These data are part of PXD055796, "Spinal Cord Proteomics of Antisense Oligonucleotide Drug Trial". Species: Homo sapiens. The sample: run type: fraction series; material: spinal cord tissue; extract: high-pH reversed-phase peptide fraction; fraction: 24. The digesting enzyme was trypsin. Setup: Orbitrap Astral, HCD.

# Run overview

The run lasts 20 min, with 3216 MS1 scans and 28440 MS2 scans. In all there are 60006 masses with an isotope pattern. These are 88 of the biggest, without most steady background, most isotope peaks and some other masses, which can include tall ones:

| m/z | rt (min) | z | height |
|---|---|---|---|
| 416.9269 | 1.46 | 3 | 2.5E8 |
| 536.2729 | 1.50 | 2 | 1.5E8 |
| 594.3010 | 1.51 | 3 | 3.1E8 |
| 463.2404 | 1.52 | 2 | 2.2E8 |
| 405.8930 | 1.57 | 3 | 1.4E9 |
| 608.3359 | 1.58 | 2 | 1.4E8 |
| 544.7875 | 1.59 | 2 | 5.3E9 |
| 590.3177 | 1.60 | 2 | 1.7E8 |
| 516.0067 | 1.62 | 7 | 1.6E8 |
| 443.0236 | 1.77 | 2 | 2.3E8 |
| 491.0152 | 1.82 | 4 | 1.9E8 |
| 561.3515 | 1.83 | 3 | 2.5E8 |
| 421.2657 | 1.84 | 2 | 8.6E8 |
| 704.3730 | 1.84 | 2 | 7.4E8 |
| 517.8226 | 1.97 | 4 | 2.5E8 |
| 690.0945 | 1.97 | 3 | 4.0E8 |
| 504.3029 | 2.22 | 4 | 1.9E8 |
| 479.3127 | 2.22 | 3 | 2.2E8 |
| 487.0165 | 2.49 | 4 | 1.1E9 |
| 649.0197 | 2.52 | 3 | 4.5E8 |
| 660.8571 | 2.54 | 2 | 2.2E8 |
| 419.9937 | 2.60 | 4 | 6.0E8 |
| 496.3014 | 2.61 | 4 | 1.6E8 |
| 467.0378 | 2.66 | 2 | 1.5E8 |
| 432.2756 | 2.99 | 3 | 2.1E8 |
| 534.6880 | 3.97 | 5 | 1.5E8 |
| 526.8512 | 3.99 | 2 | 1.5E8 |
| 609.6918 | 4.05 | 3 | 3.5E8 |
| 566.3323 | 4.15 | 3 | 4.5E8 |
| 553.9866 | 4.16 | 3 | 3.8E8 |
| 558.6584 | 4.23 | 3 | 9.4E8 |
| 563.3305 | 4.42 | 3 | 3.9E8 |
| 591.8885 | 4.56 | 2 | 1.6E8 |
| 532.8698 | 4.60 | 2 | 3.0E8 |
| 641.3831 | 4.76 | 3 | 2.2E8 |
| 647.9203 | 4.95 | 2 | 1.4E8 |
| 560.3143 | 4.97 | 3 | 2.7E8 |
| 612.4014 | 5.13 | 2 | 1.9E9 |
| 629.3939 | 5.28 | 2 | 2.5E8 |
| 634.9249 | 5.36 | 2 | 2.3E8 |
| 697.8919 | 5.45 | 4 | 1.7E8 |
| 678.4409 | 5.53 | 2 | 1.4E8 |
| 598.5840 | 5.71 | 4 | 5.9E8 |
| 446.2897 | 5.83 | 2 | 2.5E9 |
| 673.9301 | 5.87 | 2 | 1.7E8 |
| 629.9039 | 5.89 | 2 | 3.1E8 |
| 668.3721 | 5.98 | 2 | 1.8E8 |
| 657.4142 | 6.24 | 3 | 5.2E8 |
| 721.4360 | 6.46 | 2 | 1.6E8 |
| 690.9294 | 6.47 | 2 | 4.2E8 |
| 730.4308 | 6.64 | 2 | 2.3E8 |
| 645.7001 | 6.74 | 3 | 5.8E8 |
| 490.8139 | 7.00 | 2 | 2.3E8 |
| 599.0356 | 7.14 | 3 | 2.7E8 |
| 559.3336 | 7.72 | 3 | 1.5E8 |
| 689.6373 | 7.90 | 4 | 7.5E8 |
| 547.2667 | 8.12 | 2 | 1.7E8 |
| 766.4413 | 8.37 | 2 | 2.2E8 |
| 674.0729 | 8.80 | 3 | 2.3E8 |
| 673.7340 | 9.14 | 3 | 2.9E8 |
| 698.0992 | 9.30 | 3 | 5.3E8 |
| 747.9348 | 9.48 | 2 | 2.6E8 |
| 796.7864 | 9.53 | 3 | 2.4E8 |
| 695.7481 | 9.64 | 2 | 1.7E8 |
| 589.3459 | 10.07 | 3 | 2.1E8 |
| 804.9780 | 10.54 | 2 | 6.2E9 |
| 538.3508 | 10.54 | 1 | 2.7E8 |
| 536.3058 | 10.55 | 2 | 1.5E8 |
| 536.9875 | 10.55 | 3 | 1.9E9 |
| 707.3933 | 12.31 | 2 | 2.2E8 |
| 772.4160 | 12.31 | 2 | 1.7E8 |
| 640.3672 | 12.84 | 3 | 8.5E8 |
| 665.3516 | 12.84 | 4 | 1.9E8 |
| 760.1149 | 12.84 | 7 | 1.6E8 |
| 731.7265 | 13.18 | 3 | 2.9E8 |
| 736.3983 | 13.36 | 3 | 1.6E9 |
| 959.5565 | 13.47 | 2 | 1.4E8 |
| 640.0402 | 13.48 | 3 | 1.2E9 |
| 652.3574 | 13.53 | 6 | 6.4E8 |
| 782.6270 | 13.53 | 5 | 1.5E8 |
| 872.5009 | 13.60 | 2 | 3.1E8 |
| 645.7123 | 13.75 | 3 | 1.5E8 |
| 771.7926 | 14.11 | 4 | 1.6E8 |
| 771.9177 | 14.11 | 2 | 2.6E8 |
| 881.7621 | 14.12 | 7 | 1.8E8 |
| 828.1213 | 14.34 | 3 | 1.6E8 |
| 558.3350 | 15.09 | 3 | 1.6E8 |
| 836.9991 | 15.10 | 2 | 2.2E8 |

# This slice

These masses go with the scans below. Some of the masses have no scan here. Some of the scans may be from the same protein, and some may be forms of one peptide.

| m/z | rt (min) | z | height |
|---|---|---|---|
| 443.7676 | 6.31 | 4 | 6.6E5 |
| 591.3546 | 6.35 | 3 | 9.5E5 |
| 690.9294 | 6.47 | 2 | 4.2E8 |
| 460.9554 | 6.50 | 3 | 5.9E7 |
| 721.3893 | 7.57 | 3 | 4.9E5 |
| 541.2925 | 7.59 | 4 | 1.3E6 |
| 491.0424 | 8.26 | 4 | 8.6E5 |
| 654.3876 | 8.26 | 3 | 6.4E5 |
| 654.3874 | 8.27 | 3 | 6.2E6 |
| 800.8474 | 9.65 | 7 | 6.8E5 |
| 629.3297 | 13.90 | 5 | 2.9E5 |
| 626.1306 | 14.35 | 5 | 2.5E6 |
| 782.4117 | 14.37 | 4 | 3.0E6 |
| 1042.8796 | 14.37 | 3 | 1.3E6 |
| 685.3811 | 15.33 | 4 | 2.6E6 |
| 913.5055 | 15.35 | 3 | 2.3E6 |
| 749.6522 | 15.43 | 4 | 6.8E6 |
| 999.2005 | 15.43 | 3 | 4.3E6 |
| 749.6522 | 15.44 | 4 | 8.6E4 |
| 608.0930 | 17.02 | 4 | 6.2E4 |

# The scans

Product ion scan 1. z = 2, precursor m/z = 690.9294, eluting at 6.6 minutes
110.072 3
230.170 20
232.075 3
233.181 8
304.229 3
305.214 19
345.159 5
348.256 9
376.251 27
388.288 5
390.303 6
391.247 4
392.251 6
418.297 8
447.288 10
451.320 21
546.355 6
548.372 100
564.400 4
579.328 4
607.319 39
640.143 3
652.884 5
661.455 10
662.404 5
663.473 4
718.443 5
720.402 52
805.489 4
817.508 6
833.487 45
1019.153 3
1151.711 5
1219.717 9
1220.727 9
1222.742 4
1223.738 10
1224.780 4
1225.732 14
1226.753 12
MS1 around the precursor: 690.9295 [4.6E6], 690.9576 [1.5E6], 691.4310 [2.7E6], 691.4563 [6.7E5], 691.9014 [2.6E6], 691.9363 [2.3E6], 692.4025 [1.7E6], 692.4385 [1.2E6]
Top candidate: [TMTpro]-AAC[Carbamidomethyl]LLPK[TMTpro] (confidence 0.99)
From: Albumin (ALB, P02768)
Peak assignments:
110.072 3 ?
230.170 20 ?
232.075 3 internal AC[Carbamidomethyl]
233.181 8 ?
304.229 3 ?
305.214 19 tag ion
345.159 5 internal AC[Carbamidomethyl]L
348.256 9 a1
376.251 27 b1
388.288 5 ?
390.303 6 ?
391.247 4 ?
392.251 6 ?
418.297 8 ?
447.288 10 b2
451.320 21 y1
546.355 6 ?
548.372 100 y2
564.400 4 ?
579.328 4 a3
607.319 39 b3
640.143 3 ?
652.884 5 ?
661.455 10 y3
662.404 5 ?
663.473 4 ?
718.443 5 ?
720.402 52 b4
805.489 4 a5
817.508 6 ?
833.487 45 b5
1019.153 3 ?
1151.711 5 ?
1219.717 9 ?
1220.727 9 ?
1222.742 4 ?
1223.738 10 ?
1224.780 4 ?
1225.732 14 ?
1226.753 12 ?

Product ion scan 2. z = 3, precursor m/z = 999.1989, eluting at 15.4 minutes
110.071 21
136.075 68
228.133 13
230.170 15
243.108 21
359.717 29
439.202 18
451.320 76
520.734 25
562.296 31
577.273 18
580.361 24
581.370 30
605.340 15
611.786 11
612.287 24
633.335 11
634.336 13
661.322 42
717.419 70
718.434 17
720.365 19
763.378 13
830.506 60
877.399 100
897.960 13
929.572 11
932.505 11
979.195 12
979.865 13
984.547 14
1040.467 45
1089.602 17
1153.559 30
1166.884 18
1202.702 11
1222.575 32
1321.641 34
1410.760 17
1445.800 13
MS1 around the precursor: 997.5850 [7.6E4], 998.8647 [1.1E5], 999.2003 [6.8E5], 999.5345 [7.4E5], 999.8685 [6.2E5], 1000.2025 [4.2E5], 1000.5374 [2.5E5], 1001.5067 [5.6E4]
Top candidate: [TMTpro]-PC[Carbamidomethyl]AEDYLSVVLNQLC[Carbamidomethyl]VLHEK[TMTpro] (confidence 0.99)
From: Albumin (ALB, P02768)
Peak assignments:
110.071 21 immonium H
136.075 68 immonium Y
228.133 13 internal LN
230.170 15 ?
243.108 21 internal NQ
359.717 29 ?
439.202 18 ?
451.320 76 y1
520.734 25 ?
562.296 31 b2
577.273 18 ?
580.361 24 y2
581.370 30 ?
605.340 15 a3
611.786 11 ?
612.287 24 ?
633.335 11 b3
634.336 13 ?
661.322 42 ?
717.419 70 y3
718.434 17 ?
720.365 19 ?
763.378 13 ?
830.506 60 y4
877.399 100 b5
897.960 13 ?
929.572 11 y5
932.505 11 ?
979.195 12 ?
979.865 13 ?
984.547 14 ?
1040.467 45 b6
1089.602 17 y6
1153.559 30 b7
1166.884 18 ?
1202.702 11 ?
1222.575 32 b8-H2O
1321.641 34 b9-H2O
1410.760 17 ?
1445.800 13 ?

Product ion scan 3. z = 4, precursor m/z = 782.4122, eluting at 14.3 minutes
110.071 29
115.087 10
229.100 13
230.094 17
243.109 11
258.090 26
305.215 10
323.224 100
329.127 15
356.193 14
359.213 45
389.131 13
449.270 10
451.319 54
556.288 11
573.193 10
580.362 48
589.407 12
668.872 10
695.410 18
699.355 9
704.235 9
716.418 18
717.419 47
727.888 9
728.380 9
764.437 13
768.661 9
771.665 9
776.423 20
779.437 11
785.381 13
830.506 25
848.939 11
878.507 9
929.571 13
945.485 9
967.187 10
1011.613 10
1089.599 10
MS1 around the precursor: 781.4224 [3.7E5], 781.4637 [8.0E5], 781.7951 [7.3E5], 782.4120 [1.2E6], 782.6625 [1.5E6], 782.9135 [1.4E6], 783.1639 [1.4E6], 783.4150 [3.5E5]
Against scan 2, the neutral mass is about 131.04 Da heavier. Shared peaks include that scan's y1, y2, y3, y4, y5 and y6.
Top candidate: [TMTpro]-MPC[Carbamidomethyl]AEDYLSVVLNQLC[Carbamidomethyl]VLHEK[TMTpro] (confidence 0.90)
From: Albumin (ALB, P02768)
Peak assignments:
110.071 29 immonium H
115.087 10 ?
229.100 13 ?
230.094 17 ?
243.109 11 ?
258.090 26 ?
305.215 10 tag ion
323.224 100 ?
329.127 15 internal PC[Carbamidomethyl]A
356.193 14 internal LNQ
359.213 45 y3^2
389.131 13 ?
449.270 10 ?
451.319 54 y1
556.288 11 ?
573.193 10 internal PC[Carbamidomethyl]AED
580.362 48 y2
589.407 12 ?
668.872 10 ?
695.410 18 ?
699.355 9 ?
704.235 9 ?
716.418 18 ?
717.419 47 y3
727.888 9 ?
728.380 9 ?
764.437 13 ?
768.661 9 ?
771.665 9 ?
776.423 20 ?
779.437 11 y10^2
785.381 13 ?
830.506 25 y4
848.939 11 ?
878.507 9 y12^2
929.571 13 y5
945.485 9 ?
967.187 10 ?
1011.613 10 ?
1089.599 10 y6

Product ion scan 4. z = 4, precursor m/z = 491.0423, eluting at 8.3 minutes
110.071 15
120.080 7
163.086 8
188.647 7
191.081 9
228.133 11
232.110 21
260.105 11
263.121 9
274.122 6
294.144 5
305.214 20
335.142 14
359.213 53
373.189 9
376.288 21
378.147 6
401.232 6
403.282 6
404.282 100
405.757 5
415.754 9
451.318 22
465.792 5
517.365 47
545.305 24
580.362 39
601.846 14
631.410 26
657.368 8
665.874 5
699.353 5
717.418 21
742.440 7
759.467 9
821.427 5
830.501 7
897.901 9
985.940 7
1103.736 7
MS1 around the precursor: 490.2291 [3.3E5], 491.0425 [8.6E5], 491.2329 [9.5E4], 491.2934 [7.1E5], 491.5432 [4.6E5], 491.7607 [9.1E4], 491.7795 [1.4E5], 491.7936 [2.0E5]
Against scan 2, the neutral mass is about 1034.43 Da lighter. Recurring here: that scan's y1, y2, y3 and y4.
Top candidate: [TMTpro]-VLNQLC[Carbamidomethyl]VLHEK[TMTpro] (confidence 0.99)
From: Albumin (ALB, P02768)
Peak assignments:
110.071 15 immonium H
120.080 7 ?
163.086 8 ?
188.647 7 ?
191.081 9 ?
228.133 11 internal LN
232.110 21 internal C[Carbamidomethyl]V-CO
260.105 11 internal C[Carbamidomethyl]V
263.121 9 ?
274.122 6 internal LC[Carbamidomethyl]
294.144 5 ?
305.214 20 tag ion
335.142 14 ?
359.213 53 y3^2
373.189 9 internal LC[Carbamidomethyl]V
376.288 21 a1
378.147 6 ?
401.232 6 ?
403.282 6 ?
404.282 100 b1
405.757 5 ?
415.754 9 y4^2
451.318 22 y1
465.792 5 ?
517.365 47 b2
545.305 24 y6^2
580.362 39 y2
601.846 14 y7^2
631.410 26 b3
657.368 8 y8-NH3^2
665.874 5 y8^2
699.353 5 ?
717.418 21 y3
742.440 7 b4-NH3
759.467 9 b4
821.427 5 ?
830.501 7 y4
897.901 9 ?
985.940 7 ?
1103.736 7 ?

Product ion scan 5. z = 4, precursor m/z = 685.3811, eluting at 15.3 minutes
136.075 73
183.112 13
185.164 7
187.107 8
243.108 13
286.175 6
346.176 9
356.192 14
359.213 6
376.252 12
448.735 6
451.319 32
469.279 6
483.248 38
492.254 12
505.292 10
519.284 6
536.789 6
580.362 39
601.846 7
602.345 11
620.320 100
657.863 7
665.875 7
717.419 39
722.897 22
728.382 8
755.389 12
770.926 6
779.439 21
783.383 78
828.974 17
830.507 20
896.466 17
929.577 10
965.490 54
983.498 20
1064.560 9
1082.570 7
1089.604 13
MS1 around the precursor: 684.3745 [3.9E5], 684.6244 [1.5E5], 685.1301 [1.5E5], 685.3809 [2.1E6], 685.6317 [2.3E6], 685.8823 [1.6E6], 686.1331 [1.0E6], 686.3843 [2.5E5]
Relative to scan 2, the neutral mass is about 257.08 Da lighter. Recurring here: scan 2's y1, y2, y3, y4, y5 and y6. Shifted by that mass: scan 2's b3 to 376.252 (b1 here), b5 to 620.320 (b3 here), b6 to 783.383 (b4 here), b7 to 896.466 (b5 here).
Top candidate: [TMTpro]-AEDYLSVVLNQLC[Carbamidomethyl]VLHEK[TMTpro] (confidence 0.99)
From: Albumin (ALB, P02768)
Peak assignments:
136.075 73 immonium Y
183.112 13 ?
185.164 7 ?
187.107 8 internal SV
243.108 13 internal NQ
286.175 6 internal SVV
346.176 9 ?
356.192 14 internal LNQ
359.213 6 y3^2
376.252 12 b1
448.735 6 ?
451.319 32 y1
469.279 6 internal LNQL
483.248 38 ?
492.254 12 ?
505.292 10 b2
519.284 6 ?
536.789 6 y6-NH3^2
580.362 39 y2
601.846 7 y7^2
602.345 11 y7^2 iso1
620.320 100 b3
657.863 7 ?
665.875 7 y8^2
717.419 39 y3
722.897 22 y9^2
728.382 8 ?
755.389 12 a4
770.926 6 y10-NH3^2
779.439 21 y10^2
783.383 78 b4
828.974 17 y11^2
830.507 20 y4
896.466 17 b5
929.577 10 y5
965.490 54 b6-H2O
983.498 20 b6
1064.560 9 b7-H2O
1082.570 7 b7
1089.604 13 y6

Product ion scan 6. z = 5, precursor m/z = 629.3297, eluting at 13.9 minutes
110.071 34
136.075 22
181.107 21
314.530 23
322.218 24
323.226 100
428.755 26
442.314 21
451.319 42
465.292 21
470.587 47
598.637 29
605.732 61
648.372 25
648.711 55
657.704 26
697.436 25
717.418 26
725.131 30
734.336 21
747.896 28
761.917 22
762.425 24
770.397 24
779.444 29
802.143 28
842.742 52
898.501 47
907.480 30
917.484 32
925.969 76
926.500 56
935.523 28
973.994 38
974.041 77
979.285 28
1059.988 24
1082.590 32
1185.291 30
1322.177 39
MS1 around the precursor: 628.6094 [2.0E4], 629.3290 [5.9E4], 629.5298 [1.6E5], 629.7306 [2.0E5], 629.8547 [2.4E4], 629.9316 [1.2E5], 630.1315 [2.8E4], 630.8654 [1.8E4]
Relative to scan 3, this peptide measures about 15.99 Da heavier. Recurring here: scan 3's y1, y3 and y10^2.
Top candidate: [TMTpro]-M[Oxidation]PC[Carbamidomethyl]AEDYLSVVLNQLC[Carbamidomethyl]VLHEK[TMTpro] (confidence 0.60) or other (confidence 0.40)
From: Albumin (ALB, P02768), if the peptide is right
Peak assignments:
110.071 34 immonium H
136.075 22 immonium Y
181.107 21 ?
314.530 23 ?
322.218 24 ?
323.226 100 ?
428.755 26 ?
442.314 21 ?
451.319 42 y1
465.292 21 y5^2
470.587 47 ?
598.637 29 ?
605.732 61 ?
648.372 25 ?
648.711 55 ?
657.704 26 ?
697.436 25 ?
717.418 26 y3
725.131 30 ?
734.336 21 ?
747.896 28 ?
761.917 22 ?
762.425 24 ?
770.397 24 ?
779.444 29 y10^2
802.143 28 ?
842.742 52 ?
898.501 47 ?
907.480 30 ?
917.484 32 ?
925.969 76 ?
926.500 56 ?
935.523 28 ?
973.994 38 ?
974.041 77 ?
979.285 28 ?
1059.988 24 ?
1082.590 32 ?
1185.291 30 ?
1322.177 39 ?

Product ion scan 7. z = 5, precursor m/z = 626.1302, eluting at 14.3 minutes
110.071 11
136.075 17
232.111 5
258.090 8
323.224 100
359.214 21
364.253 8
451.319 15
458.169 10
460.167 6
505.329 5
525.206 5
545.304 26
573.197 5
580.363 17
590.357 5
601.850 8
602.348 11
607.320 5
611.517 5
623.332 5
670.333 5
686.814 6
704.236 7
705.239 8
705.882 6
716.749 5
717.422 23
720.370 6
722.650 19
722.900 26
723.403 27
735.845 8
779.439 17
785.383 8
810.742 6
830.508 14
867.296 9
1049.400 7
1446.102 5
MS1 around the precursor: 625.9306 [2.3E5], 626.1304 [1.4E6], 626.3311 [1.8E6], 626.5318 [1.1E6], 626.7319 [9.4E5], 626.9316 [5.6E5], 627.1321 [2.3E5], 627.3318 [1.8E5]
Same neutral mass as scan 3, at another charge and at about the same time. Shared peaks include that scan's y1, y2, y3, y3^2, y4 and y10^2.
Top candidate: [TMTpro]-MPC[Carbamidomethyl]AEDYLSVVLNQLC[Carbamidomethyl]VLHEK[TMTpro] (confidence 0.90)
From: Albumin (ALB, P02768)
Peak assignments:
110.071 11 immonium H
136.075 17 immonium Y
232.111 5 ?
258.090 8 ?
323.224 100 ?
359.214 21 y3^2
364.253 8 ?
451.319 15 y1
458.169 10 internal PC[Carbamidomethyl]AE
460.167 6 ?
505.329 5 ?
525.206 5 ?
545.304 26 y6^2
573.197 5 internal PC[Carbamidomethyl]AED
580.363 17 y2
590.357 5 ?
601.850 8 y7^2
602.348 11 y7^2 iso1
607.320 5 ?
611.517 5 ?
623.332 5 ?
670.333 5 ?
686.814 6 ?
704.236 7 ?
705.239 8 ?
705.882 6 ?
716.749 5 ?
717.422 23 y3
720.370 6 ?
722.650 19 ?
722.900 26 y9^2
723.403 27 y9^2 iso1
735.845 8 ?
779.439 17 y10^2
785.383 8 ?
810.742 6 ?
830.508 14 y4
867.296 9 ?
1049.400 7 ?
1446.102 5 ?

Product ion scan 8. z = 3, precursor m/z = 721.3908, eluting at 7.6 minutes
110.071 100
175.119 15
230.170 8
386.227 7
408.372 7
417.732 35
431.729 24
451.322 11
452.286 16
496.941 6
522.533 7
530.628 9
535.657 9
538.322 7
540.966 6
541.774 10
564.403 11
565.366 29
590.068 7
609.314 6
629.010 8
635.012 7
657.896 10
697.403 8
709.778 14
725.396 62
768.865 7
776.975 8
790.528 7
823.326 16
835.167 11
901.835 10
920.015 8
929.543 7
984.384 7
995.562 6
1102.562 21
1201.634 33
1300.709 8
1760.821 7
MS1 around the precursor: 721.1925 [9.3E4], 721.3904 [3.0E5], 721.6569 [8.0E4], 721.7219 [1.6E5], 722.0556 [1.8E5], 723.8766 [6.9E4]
Top candidate: [TMTpro]-FIC[Carbamidomethyl]HVVGITYQHIDR (confidence 0.98)
From: Eukaryotic translation initiation factor 3 subunit K (EIF3K, Q9UBQ5)
Peak assignments:
110.071 100 immonium H
175.119 15 y1
230.170 8 ?
386.227 7 ?
408.372 7 ?
417.732 35 ?
431.729 24 b4^2
451.322 11 ?
452.286 16 b1
496.941 6 ?
522.533 7 ?
530.628 9 ?
535.657 9 ?
538.322 7 ?
540.966 6 ?
541.774 10 ?
564.403 11 ?
565.366 29 b2
590.068 7 ?
609.314 6 ?
629.010 8 ?
635.012 7 ?
657.896 10 ?
697.403 8 a3
709.778 14 ?
725.396 62 b3
768.865 7 ?
776.975 8 ?
790.528 7 ?
823.326 16 ?
835.167 11 ?
901.835 10 ?
920.015 8 ?
929.543 7 ?
984.384 7 ?
995.562 6 ?
1102.562 21 y9
1201.634 33 y10
1300.709 8 y11
1760.821 7 ?

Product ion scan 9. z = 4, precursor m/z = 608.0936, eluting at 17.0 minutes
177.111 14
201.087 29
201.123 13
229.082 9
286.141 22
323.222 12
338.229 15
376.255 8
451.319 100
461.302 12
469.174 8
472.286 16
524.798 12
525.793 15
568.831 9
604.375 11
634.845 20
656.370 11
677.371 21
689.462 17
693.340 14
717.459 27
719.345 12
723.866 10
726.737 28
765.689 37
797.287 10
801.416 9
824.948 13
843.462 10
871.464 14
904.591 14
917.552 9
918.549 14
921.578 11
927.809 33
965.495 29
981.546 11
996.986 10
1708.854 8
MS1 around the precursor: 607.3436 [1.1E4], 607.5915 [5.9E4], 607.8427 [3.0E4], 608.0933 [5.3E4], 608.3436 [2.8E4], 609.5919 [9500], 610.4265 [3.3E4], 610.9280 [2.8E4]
Top candidate: [TMTpro]-WLLAEMLGDLSDSQLK[TMTpro] with an M+2 precursor (confidence 0.80) or other (confidence 0.20)
From: Eukaryotic translation initiation factor 3 subunit K (EIF3K, Q9UBQ5), if the peptide is right
Peak assignments:
177.111 14 ?
201.087 29 ?
201.123 13 ?
229.082 9 ?
286.141 22 internal LGD
323.222 12 ?
338.229 15 ?
376.255 8 ?
451.319 100 y1
461.302 12 ?
469.174 8 ?
472.286 16 ?
524.798 12 ?
525.793 15 ?
568.831 9 ?
604.375 11 b2
634.845 20 ?
656.370 11 ?
677.371 21 ?
689.462 17 a3
693.340 14 ?
717.459 27 b3
719.345 12 ?
723.866 10 ?
726.737 28 ?
765.689 37 ?
797.287 10 ?
801.416 9 ?
824.948 13 ?
843.462 10 ?
871.464 14 ?
904.591 14 ?
917.552 9 b5
918.549 14 b5 iso1
921.578 11 ?
927.809 33 ?
965.495 29 ?
981.546 11 y6
996.986 10 ?
1708.854 8 ?

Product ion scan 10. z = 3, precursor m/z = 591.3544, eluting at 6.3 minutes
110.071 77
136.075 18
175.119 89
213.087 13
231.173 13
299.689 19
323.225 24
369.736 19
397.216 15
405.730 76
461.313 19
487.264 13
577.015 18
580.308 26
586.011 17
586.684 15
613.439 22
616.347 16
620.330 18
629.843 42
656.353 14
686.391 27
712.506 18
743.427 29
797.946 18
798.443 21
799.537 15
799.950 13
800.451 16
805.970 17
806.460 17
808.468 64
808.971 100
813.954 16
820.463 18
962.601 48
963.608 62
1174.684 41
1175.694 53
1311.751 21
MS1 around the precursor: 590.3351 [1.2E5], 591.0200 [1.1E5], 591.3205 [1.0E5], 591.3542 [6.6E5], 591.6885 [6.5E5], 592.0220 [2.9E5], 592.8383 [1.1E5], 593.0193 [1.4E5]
Top candidate: [TMTpro]-RHPDYSVVLLLR (confidence 0.99)
From: Albumin (ALB, P02768)
Peak assignments:
110.071 77 immonium H
136.075 18 immonium Y
175.119 89 y1
213.087 13 internal PD
231.173 13 ?
299.689 19 b2^2
323.225 24 ?
369.736 19 ?
397.216 15 b4-NH3^2
405.730 76 b4^2
461.313 19 b1
487.264 13 b5^2
577.015 18 ?
580.308 26 b7^2
586.011 17 ?
586.684 15 ?
613.439 22 y5
616.347 16 ?
620.330 18 ?
629.843 42 b8^2
656.353 14 ?
686.391 27 b9^2
712.506 18 y6
743.427 29 ?
797.946 18 ?
798.443 21 ?
799.537 15 y7
799.950 13 ?
800.451 16 ?
805.970 17 ?
806.460 17 ?
808.468 64 ?
808.971 100 ?
813.954 16 ?
820.463 18 ?
962.601 48 y8
963.608 62 ?
1174.684 41 y10
1175.694 53 y10 iso1
1311.751 21 y11

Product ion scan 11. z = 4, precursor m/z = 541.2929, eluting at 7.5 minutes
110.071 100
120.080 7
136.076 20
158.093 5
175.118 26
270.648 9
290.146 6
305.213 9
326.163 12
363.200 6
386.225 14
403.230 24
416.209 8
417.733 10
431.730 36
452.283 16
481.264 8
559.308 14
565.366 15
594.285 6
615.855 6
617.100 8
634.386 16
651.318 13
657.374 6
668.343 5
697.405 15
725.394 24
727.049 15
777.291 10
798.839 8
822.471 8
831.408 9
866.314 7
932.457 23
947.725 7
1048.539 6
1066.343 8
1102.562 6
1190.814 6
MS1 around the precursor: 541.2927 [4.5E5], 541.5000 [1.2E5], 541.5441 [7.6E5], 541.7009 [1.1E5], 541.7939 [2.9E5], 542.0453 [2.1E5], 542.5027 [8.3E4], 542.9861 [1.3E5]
The same neutral mass as scan 8, at another charge and at about the same time. The peaks in common include that scan's b1, b2, b3, b4^2, y1 and y9.
Top candidate: [TMTpro]-FIC[Carbamidomethyl]HVVGITYQHIDR (confidence 0.99)
From: Eukaryotic translation initiation factor 3 subunit K (EIF3K, Q9UBQ5)
Peak assignments:
110.071 100 immonium H
120.080 7 immonium F
136.076 20 immonium Y
158.093 5 y1-NH3
175.118 26 y1
270.648 9 y4^2
290.146 6 y2
305.213 9 tag ion
326.163 12 y5-NH3^2
363.200 6 ?
386.225 14 ?
403.230 24 y3
416.209 8 y6^2
417.733 10 ?
431.730 36 b4^2
452.283 16 b1
481.264 8 b5^2
559.308 14 b7^2
565.366 15 b2
594.285 6 ?
615.855 6 b8^2
617.100 8 ?
634.386 16 ?
651.318 13 y5-NH3
657.374 6 b9-H2O^2
668.343 5 y5
697.405 15 a3
725.394 24 b3
727.049 15 ?
777.291 10 ?
798.839 8 ?
822.471 8 ?
831.408 9 y6
866.314 7 ?
932.457 23 y7
947.725 7 ?
1048.539 6 ?
1066.343 8 ?
1102.562 6 y9
1190.814 6 ?

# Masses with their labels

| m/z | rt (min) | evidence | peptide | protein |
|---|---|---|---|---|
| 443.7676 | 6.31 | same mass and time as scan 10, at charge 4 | [TMTpro]-RHPDYSVVLLLR | ALB |
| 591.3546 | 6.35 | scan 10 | [TMTpro]-RHPDYSVVLLLR | ALB |
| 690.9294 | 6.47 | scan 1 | [TMTpro]-AAC[Carbamidomethyl]LLPK[TMTpro] | ALB |
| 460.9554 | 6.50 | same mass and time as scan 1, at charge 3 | [TMTpro]-AAC[Carbamidomethyl]LLPK[TMTpro] | ALB |
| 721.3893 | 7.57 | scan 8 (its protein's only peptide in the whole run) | [TMTpro]-FIC[Carbamidomethyl]HVVGITYQHIDR | EIF3K (rests on one peptide) |
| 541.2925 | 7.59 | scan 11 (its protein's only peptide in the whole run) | [TMTpro]-FIC[Carbamidomethyl]HVVGITYQHIDR | EIF3K (rests on one peptide) |
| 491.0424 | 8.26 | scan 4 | [TMTpro]-VLNQLC[Carbamidomethyl]VLHEK[TMTpro] | ALB |
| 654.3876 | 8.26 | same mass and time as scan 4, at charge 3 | [TMTpro]-VLNQLC[Carbamidomethyl]VLHEK[TMTpro] | ALB |
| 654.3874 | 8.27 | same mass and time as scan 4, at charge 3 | [TMTpro]-VLNQLC[Carbamidomethyl]VLHEK[TMTpro] | ALB |
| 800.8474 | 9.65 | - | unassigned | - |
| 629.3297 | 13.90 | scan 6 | [TMTpro]-M[Oxidation]PC[Carbamidomethyl]AEDYLSVVLNQLC[Carbamidomethyl]VLHEK[TMTpro] (uncertain) | ALB, if the peptide is right |
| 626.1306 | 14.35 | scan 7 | [TMTpro]-MPC[Carbamidomethyl]AEDYLSVVLNQLC[Carbamidomethyl]VLHEK[TMTpro] | ALB |
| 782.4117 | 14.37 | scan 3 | [TMTpro]-MPC[Carbamidomethyl]AEDYLSVVLNQLC[Carbamidomethyl]VLHEK[TMTpro] | ALB |
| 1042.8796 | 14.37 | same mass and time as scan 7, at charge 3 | [TMTpro]-MPC[Carbamidomethyl]AEDYLSVVLNQLC[Carbamidomethyl]VLHEK[TMTpro] | ALB |
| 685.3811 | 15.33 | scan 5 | [TMTpro]-AEDYLSVVLNQLC[Carbamidomethyl]VLHEK[TMTpro] | ALB |
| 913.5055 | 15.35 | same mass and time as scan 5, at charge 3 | [TMTpro]-AEDYLSVVLNQLC[Carbamidomethyl]VLHEK[TMTpro] | ALB |
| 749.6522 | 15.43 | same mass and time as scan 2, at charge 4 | [TMTpro]-PC[Carbamidomethyl]AEDYLSVVLNQLC[Carbamidomethyl]VLHEK[TMTpro] | ALB |
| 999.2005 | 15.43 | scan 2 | [TMTpro]-PC[Carbamidomethyl]AEDYLSVVLNQLC[Carbamidomethyl]VLHEK[TMTpro] | ALB |
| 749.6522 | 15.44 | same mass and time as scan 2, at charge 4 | [TMTpro]-PC[Carbamidomethyl]AEDYLSVVLNQLC[Carbamidomethyl]VLHEK[TMTpro] | ALB |
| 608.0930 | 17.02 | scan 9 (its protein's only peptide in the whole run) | [TMTpro]-WLLAEMLGDLSDSQLK[TMTpro] with an M+2 precursor (uncertain) | EIF3K, if the peptide is right (rests on one peptide) |

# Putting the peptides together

- Scans 1, 2, 3, 4, 5, 7 and 10: 6 peptides of Albumin (ALB, P02768). These scans cover residues 199-205, 361-372 and 470-490 of its 609 residues. Scan 6 may belong here too.